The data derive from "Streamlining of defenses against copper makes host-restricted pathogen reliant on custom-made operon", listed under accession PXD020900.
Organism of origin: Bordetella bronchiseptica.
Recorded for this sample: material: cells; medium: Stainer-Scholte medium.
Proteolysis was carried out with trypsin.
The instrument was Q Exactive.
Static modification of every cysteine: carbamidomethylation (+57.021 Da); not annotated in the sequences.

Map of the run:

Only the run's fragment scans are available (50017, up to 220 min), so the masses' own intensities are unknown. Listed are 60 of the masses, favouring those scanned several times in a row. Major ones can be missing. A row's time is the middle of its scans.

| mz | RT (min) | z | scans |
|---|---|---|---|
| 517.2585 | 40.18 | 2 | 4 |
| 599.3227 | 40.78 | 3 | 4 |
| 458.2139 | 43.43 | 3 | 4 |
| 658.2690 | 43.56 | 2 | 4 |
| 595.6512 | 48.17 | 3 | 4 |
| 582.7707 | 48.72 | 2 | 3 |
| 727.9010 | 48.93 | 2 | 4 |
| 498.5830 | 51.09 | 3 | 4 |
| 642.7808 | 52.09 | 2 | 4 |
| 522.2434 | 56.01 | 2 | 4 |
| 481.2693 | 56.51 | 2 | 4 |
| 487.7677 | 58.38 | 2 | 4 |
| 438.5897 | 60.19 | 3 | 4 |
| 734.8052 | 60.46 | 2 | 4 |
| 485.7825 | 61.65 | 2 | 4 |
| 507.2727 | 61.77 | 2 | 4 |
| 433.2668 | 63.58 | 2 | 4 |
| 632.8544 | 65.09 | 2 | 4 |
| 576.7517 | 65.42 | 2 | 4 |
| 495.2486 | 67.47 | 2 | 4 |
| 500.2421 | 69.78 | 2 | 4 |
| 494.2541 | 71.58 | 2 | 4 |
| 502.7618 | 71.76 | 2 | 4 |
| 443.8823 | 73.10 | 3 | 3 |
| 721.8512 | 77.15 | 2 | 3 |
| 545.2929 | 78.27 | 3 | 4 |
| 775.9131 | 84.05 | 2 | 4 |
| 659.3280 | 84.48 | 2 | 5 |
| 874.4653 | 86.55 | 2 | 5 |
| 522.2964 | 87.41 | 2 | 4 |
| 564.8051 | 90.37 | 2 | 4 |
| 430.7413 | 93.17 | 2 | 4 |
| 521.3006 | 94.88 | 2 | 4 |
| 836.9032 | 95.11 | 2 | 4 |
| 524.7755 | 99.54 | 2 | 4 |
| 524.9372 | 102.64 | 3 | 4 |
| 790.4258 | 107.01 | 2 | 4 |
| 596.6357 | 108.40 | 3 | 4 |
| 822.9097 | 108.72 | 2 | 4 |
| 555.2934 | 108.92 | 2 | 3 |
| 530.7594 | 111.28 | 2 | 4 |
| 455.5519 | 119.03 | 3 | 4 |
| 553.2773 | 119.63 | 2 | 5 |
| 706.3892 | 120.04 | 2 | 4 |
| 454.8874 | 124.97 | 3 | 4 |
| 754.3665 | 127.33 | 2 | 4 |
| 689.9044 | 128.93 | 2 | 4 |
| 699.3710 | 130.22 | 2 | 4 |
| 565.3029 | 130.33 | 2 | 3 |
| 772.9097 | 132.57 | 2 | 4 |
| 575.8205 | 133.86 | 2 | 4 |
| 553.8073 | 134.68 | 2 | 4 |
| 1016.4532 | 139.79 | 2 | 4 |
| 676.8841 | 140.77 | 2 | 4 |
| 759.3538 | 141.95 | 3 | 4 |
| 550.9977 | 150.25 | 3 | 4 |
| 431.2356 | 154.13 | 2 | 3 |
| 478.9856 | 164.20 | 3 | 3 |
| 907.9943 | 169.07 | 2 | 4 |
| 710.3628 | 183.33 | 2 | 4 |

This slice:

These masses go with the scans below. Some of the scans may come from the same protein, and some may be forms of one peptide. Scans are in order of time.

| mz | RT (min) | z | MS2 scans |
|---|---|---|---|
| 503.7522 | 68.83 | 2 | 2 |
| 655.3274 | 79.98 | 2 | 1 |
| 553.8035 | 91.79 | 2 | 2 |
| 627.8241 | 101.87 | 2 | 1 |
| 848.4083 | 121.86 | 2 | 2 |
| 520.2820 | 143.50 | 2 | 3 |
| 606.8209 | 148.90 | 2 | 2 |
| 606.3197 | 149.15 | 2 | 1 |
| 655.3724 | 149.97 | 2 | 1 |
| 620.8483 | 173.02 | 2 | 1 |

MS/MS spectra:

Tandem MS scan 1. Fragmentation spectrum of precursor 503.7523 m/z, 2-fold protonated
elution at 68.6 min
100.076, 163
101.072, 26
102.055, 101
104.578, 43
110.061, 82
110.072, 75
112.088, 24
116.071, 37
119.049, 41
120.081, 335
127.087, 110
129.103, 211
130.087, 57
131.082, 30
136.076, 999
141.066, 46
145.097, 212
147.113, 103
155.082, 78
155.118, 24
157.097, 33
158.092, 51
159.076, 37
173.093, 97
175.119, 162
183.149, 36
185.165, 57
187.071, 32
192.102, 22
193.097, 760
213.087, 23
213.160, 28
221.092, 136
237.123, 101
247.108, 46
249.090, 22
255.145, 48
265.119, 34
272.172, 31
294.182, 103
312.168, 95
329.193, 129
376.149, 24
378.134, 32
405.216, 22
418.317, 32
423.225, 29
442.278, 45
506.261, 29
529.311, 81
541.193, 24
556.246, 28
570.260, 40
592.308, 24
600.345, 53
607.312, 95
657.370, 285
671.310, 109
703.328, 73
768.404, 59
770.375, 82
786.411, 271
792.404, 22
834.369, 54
Assignment: GYEGASLGPR
Conf.: 99%
Source protein: Outer membrane protein assembly factor BamA (bamA, A0A0H3LT90)
Peaks accounted for: 102.055 -> imm(E); 112.088 -> imm(R-NH3); 127.087 -> int GP-CO; 131.082 -> int AS-CO; 136.076 -> imm(Y); 141.066 -> int AS-H2O; 155.082 -> int GP; 158.092 -> y1-NH3; 159.076 -> int AS; 175.119 -> y1; 187.071 -> int EG; 193.097 -> a2; 221.092 -> b2; 255.145 -> y2-NH3; 272.172 -> y2; 312.168 -> y3-NH3; 329.193 -> y3; 442.278 -> y4; 529.311 -> y5; 600.345 -> y6; 657.370 -> y7; 768.404 -> y8-H2O; 786.411 -> y8
Probably mixed in: ATYTM(+15.99)EFK [z=2] - 147.113 -> y1; 173.093 -> b2; 294.182 -> y2; 423.225 -> y3; 570.260 -> y4; 671.310 -> y5; 834.369 -> y6

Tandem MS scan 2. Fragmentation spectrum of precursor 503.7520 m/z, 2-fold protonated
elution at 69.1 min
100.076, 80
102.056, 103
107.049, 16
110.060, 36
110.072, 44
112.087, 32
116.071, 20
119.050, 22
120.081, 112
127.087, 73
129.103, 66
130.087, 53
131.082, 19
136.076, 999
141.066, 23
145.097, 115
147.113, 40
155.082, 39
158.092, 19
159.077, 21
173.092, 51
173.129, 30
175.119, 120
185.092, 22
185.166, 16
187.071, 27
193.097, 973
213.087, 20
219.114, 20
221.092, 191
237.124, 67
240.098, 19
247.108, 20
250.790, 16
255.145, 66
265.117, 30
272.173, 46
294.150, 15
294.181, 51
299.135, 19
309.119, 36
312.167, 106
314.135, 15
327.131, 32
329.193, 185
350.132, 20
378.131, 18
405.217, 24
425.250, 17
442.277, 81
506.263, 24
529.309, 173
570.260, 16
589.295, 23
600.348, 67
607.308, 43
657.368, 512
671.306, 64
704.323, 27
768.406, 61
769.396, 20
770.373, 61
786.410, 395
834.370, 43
Same precursor as scan 1. The peaks in common include that scan's y1, y2, y3, y4, y5, y6, y7 and y8.
Assignment: GYEGASLGPR
Conf.: 99%
Source protein: Outer membrane protein assembly factor BamA (bamA, A0A0H3LT90)
Peaks accounted for: 102.056 -> imm(E); 112.087 -> imm(R-NH3); 127.087 -> int GP-CO; 131.082 -> int AS-CO; 136.076 -> imm(Y); 141.066 -> int AS-H2O; 155.082 -> int GP; 158.092 -> y1-NH3; 159.077 -> int AS; 175.119 -> y1; 187.071 -> int EG; 193.097 -> a2; 221.092 -> b2; 255.145 -> y2-NH3; 272.173 -> y2; 312.167 -> y3-NH3; 329.193 -> y3; 350.132 -> b3; 425.250 -> y4-NH3; 442.277 -> y4; 529.309 -> y5; 600.348 -> y6; 657.368 -> y7; 768.406 -> y8-H2O; 786.410 -> y8

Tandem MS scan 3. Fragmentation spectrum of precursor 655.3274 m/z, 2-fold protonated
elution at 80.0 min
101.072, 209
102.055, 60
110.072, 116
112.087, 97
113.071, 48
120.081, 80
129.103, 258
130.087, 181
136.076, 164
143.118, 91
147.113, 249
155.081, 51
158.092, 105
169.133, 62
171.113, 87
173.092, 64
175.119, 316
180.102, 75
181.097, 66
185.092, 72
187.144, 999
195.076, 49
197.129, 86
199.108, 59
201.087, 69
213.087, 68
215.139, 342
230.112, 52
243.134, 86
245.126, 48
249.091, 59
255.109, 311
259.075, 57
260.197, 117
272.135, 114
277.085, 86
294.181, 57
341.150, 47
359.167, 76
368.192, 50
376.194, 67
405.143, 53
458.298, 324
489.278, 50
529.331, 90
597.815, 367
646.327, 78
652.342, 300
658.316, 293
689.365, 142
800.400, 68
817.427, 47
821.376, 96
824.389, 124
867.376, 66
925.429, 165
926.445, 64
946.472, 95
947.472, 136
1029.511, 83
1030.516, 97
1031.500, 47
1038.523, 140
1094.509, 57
Assignment: DRLTGDYIGGSR
Conf.: 99%
Source protein: Outer membrane protein assembly factor BamA (bamA, A0A0H3LT90)
Peaks accounted for: 112.087 -> imm(R-NH3); 136.076 -> imm(Y); 158.092 -> y1-NH3; 175.119 -> y1; 245.126 -> y2-NH3; 255.109 -> b2-NH3; 272.135 -> b2; 359.167 -> y4-NH3; 368.192 -> b3-NH3; 376.194 -> y4; 489.278 -> y5; 597.815 -> y11²⁺; 646.327 -> precursor-H2O²⁺; 652.342 -> y6; 658.316 -> b6; 821.376 -> b7; 824.389 -> y8; 925.429 -> y9; 1038.523 -> y10
Probably mixed in: TLM(+15.99)EQCAPTIK [z=2] - 147.113 -> y1; 215.139 -> b2; 260.197 -> y2; 458.298 -> y4; 529.331 -> y5; 689.365 -> y6; 817.427 -> y7; 946.472 -> y8

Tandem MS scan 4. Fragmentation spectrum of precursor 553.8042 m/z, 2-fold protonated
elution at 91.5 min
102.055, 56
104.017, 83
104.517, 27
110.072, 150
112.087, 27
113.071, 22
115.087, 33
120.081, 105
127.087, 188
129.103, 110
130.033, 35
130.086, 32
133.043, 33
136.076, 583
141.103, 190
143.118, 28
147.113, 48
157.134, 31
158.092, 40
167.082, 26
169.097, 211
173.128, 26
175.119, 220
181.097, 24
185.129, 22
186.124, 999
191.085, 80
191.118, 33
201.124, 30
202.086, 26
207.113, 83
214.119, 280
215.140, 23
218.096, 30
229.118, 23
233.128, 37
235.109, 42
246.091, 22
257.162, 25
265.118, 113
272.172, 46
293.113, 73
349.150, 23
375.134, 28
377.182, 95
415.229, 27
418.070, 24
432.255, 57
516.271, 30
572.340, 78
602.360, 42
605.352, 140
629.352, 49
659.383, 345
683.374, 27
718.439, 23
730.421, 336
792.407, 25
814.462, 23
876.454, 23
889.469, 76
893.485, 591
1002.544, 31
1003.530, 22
Assignment: NVYAGGIGTVR
Conf.: 99%
Source protein: Outer membrane protein assembly factor BamA (bamA, A0A0H3LT90)
Peaks accounted for: 112.087 -> imm(R-NH3); 136.076 -> imm(Y); 158.092 -> y1-NH3; 173.128 -> int TV-CO; 175.119 -> y1; 186.124 -> a2; 201.124 -> int TV; 207.113 -> int YA-CO; 214.119 -> b2; 235.109 -> int YA; 257.162 -> y2-NH3; 349.150 -> int YAGG; 377.182 -> b3; 415.229 -> y4-NH3; 432.255 -> y4; 602.360 -> y6; 659.383 -> y7; 730.421 -> y8; 876.454 -> y9-NH3; 893.485 -> y9

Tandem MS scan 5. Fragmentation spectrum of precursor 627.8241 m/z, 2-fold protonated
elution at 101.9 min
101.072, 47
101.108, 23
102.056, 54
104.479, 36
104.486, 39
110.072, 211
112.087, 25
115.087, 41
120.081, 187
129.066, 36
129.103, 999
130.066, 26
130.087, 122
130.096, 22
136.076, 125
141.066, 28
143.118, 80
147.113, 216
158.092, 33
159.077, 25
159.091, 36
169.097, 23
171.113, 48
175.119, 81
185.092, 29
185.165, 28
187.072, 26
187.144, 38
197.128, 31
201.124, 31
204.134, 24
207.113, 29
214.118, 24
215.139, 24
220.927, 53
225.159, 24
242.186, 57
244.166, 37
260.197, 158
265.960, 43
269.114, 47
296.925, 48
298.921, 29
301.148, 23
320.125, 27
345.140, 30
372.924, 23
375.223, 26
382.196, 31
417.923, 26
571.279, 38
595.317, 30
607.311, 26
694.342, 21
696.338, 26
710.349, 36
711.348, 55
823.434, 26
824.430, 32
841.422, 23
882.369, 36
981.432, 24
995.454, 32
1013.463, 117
Assignment: LKGDFSTMDLK
Conf.: 99%
Source protein: Outer membrane protein assembly factor BamA (bamA, A0A0H3LT90)
Peaks accounted for: 101.108 -> imm(K); 120.081 -> imm(F); 129.103 -> y1-H2O; 130.087 -> y1-NH3; 147.113 -> y1; 225.159 -> b2-NH3; 242.186 -> b2; 260.197 -> y2; 301.148 -> int KGD; 320.125 -> int GDF; 375.223 -> y3; 571.279 -> y10²⁺; 607.311 -> y5; 694.342 -> y6; 841.422 -> y7; 995.454 -> b9; 1013.463 -> y9

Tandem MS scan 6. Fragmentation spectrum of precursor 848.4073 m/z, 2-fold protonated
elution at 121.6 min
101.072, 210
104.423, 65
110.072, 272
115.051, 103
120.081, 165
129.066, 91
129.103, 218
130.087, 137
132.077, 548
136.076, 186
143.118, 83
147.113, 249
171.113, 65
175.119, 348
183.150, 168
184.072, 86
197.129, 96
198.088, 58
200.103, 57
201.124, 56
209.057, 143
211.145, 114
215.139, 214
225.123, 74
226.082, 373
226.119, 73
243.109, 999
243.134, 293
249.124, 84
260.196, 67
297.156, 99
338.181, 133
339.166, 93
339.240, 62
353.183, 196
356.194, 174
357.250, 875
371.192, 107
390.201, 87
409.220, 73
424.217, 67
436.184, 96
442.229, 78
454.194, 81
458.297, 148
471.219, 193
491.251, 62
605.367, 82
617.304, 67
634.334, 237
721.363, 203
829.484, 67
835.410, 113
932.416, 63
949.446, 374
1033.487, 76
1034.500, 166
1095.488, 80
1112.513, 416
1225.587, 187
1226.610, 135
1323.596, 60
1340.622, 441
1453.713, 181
Assignment: NQIDLYNNSPQAYR
Conf.: 99%
Source protein: Outer membrane protein assembly factor BamA (bamA, A0A0H3LT90)
Peaks accounted for: 101.072 -> imm(Q); 136.076 -> imm(Y); 175.119 -> y1; 200.103 -> int QA; 226.082 -> b2-NH3; 226.119 -> int PQ; 243.109 -> b2; 297.156 -> int PQA; 338.181 -> y2; 339.166 -> b3-NH3; 356.194 -> b3; 409.220 -> y3; 454.194 -> b4-NH3; 471.219 -> b4; 617.304 -> y5-NH3; 634.334 -> y5; 721.363 -> y6; 835.410 -> y7; 932.416 -> y8-NH3; 949.446 -> y8; 1095.488 -> y9-NH3; 1112.513 -> y9; 1225.587 -> y10; 1323.596 -> y11-NH3; 1340.622 -> y11; 1453.713 -> y12

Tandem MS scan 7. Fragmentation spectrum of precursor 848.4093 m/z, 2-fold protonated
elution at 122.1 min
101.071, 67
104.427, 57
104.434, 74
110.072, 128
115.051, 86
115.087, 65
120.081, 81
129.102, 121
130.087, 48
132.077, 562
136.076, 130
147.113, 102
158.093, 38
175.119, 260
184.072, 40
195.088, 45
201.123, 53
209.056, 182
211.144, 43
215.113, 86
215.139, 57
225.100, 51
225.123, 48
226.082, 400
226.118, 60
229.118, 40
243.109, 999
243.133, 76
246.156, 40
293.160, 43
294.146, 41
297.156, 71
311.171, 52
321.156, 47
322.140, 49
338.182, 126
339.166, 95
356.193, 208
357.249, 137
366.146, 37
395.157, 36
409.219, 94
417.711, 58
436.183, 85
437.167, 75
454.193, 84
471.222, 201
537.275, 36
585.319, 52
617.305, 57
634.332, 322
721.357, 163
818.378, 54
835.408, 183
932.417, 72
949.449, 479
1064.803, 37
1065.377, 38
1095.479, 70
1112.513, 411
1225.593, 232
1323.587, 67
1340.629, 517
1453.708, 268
Same precursor as scan 6. Shared peaks include scan 6's y5, y6, y7, y8, y9, y10, y11 and y12.
Assignment: NQIDLYNNSPQAYR
Conf.: 99%
Source protein: Outer membrane protein assembly factor BamA (bamA, A0A0H3LT90)
Peaks accounted for: 101.071 -> imm(Q); 136.076 -> imm(Y); 158.093 -> y1-NH3; 175.119 -> y1; 201.123 -> int ID-CO; 215.113 -> a2; 225.100 -> b2-H2O; 226.082 -> b2-NH3; 226.118 -> int PQ; 229.118 -> int ID; 243.109 -> b2; 297.156 -> int PQA; 321.156 -> y2-NH3; 338.182 -> y2; 339.166 -> b3-NH3; 356.193 -> b3; 409.219 -> y3; 454.193 -> b4-NH3; 471.222 -> b4; 537.275 -> y4; 617.305 -> y5-NH3; 634.332 -> y5; 721.357 -> y6; 818.378 -> y7-NH3; 835.408 -> y7; 932.417 -> y8-NH3; 949.449 -> y8; 1095.479 -> y9-NH3; 1112.513 -> y9; 1225.593 -> y10; 1323.587 -> y11-NH3; 1340.629 -> y11; 1453.708 -> y12

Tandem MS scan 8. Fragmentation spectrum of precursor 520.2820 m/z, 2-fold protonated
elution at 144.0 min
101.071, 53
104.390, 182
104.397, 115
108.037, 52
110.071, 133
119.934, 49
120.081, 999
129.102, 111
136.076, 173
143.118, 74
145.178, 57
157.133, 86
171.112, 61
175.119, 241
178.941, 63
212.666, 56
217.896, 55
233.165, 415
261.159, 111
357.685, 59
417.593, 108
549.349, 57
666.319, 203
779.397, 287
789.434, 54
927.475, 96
Assignment: IFLGGTFER
Conf.: 90%
Source protein: Outer membrane protein assembly factor BamA (bamA, A0A0H3LT90)
Peaks accounted for: 120.081 -> imm(F); 143.118 -> int LG-CO; 171.112 -> int LG; 175.119 -> y1; 233.165 -> a2; 261.159 -> b2; 666.319 -> y6; 779.397 -> y7

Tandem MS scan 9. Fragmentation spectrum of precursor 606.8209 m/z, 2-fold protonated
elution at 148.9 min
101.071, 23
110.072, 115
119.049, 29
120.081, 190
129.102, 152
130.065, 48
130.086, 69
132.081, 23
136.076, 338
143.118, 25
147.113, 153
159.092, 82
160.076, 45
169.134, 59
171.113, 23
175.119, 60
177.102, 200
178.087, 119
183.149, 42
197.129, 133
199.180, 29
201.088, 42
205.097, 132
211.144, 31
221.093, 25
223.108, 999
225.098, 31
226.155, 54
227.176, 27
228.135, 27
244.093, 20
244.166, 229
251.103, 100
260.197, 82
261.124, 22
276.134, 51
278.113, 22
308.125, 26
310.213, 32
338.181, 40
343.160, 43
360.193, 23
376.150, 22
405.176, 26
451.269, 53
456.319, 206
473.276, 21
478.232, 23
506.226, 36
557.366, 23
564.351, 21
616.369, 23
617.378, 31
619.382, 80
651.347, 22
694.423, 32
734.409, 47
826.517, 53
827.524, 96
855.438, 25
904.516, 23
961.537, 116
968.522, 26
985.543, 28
Assignment: SYGGLDYPVIK at M+1
Conf.: 99%
Source protein: Outer membrane protein assembly factor BamA (bamA, A0A0H3LT90)
Peaks accounted for: 129.102 -> y1-H2O; 130.086 -> y1-NH3; 136.076 -> imm(Y); 143.118 -> int GL-CO; 147.113 -> y1; 169.134 -> int PV-CO; 171.113 -> int GL; 197.129 -> int PV; 221.093 -> int YG; 223.108 -> a2; 228.135 -> int GGL; 251.103 -> b2; 260.197 -> y2; 261.124 -> int YP; 278.113 -> int YGG; 308.125 -> b3; 310.213 -> int PVI; 343.160 -> int GGLD; 360.193 -> int YPV; 376.150 -> int DYP; 456.319 -> y4; 473.276 -> int YPVI; 478.232 -> b5; 619.382 -> y5; 734.409 -> y6; 904.516 -> y8; 961.537 -> y9

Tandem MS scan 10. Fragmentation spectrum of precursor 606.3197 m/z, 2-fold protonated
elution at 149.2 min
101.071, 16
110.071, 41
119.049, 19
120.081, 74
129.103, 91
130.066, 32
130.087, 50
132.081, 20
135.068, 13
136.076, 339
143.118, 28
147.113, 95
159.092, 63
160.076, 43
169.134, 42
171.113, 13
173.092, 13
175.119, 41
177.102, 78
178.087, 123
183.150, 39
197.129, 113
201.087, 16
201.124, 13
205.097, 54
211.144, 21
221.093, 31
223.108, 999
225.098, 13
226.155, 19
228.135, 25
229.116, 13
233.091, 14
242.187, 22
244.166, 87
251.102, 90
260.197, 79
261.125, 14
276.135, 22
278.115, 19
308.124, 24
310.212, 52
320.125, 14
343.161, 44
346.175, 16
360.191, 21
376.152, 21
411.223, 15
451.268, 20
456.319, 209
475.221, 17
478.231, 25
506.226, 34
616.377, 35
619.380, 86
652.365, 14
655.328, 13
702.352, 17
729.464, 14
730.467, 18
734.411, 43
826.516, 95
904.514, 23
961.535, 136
Assignment: SYGGLDYPVIK
Conf.: 99%
Source protein: Outer membrane protein assembly factor BamA (bamA, A0A0H3LT90)
Peaks accounted for: 129.103 -> y1-H2O; 130.087 -> y1-NH3; 136.076 -> imm(Y); 143.118 -> int GL-CO; 147.113 -> y1; 169.134 -> int PV-CO; 171.113 -> int GL; 197.129 -> int PV; 201.124 -> int LD-CO; 221.093 -> int YG; 223.108 -> a2; 228.135 -> int GGL; 229.116 -> int LD; 233.091 -> b2-H2O; 242.187 -> y2-H2O; 251.102 -> b2; 260.197 -> y2; 261.125 -> int YP; 278.115 -> int YGG; 308.124 -> b3; 310.212 -> int PVI; 343.161 -> int GGLD; 360.191 -> int YPV; 376.152 -> int DYP; 456.319 -> y4; 475.221 -> int DYPV; 478.231 -> b5; 619.380 -> y5; 734.411 -> y6; 904.514 -> y8; 961.535 -> y9

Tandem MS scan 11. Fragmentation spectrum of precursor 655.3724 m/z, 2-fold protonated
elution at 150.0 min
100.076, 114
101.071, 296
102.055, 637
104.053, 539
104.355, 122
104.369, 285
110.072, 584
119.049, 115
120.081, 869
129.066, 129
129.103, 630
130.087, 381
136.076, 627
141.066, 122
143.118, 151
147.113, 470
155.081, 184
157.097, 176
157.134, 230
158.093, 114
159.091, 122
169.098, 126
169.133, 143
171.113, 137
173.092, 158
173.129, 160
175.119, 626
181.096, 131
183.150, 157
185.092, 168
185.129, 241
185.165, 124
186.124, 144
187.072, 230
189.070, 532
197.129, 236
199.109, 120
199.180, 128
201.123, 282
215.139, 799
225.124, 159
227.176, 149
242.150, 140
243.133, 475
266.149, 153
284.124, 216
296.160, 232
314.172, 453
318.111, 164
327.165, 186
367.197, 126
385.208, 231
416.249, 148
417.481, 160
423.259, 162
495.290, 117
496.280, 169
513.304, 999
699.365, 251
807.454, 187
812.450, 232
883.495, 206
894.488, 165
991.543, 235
Assignment: EIALAIGEPPATK
Conf.: 99%
Source protein: Flagellum-specific ATP synthase (fliI, A0ABR4RFI2)
Peaks accounted for: 102.055 -> a1; 129.103 -> y1-H2O; 130.087 -> y1-NH3; 147.113 -> y1; 215.139 -> a2; 225.124 -> b2-H2O; 242.150 -> int AIG; 243.133 -> b2; 266.149 -> int PPA; 284.124 -> int GEP; 296.160 -> b3-H2O; 314.172 -> b3; 367.197 -> int PPAT; 416.249 -> y4; 495.290 -> y5-H2O; 496.280 -> y5-NH3; 513.304 -> y5; 699.365 -> y7; 812.450 -> y8; 883.495 -> y9; 894.488 -> b9; 991.543 -> b10

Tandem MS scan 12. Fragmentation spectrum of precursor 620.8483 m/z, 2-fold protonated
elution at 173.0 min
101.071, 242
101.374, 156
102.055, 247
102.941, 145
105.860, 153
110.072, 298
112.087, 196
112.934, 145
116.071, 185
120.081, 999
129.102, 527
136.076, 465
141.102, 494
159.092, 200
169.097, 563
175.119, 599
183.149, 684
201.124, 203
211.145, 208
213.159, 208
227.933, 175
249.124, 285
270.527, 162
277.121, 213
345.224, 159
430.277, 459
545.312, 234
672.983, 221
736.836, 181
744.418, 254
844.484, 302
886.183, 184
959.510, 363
Assignment: APIDSVLDVGVR
Conf.: 99%
Source protein: Flagellum-specific ATP synthase (fliI, A0ABR4RFI2)
Peaks accounted for: 112.087 -> imm(R-NH3); 141.102 -> a2; 169.097 -> b2; 175.119 -> y1; 430.277 -> y4; 545.312 -> y5; 844.484 -> y8; 959.510 -> y9

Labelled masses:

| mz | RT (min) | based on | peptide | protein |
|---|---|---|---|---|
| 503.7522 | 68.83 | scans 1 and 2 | GYEGASLGPR | bamA |
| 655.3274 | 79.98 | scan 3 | DRLTGDYIGGSR | bamA |
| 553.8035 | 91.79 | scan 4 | NVYAGGIGTVR | bamA |
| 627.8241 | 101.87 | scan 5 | LKGDFSTMDLK | bamA |
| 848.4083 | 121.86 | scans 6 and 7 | NQIDLYNNSPQAYR | bamA |
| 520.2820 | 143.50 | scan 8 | IFLGGTFER | bamA |
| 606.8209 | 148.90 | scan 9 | SYGGLDYPVIK at M+1 | bamA |
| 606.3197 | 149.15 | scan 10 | SYGGLDYPVIK | bamA |
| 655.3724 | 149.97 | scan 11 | EIALAIGEPPATK | fliI |
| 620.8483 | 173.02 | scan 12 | APIDSVLDVGVR | fliI |

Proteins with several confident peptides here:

- Scans 1, 2, 3, 4, 5, 6, 7, 8, 9 and 10: 7 peptides of Outer membrane protein assembly factor BamA (bamA, A0A0H3LT90). These scans cover residues 535-557, 595-605 and 636-679 of its 778 residues.
- Scans 11 and 12: 2 peptides of Flagellum-specific ATP synthase (fliI, A0ABR4RFI2). These scans cover residues 180-191 and 310-322 of its 491 residues.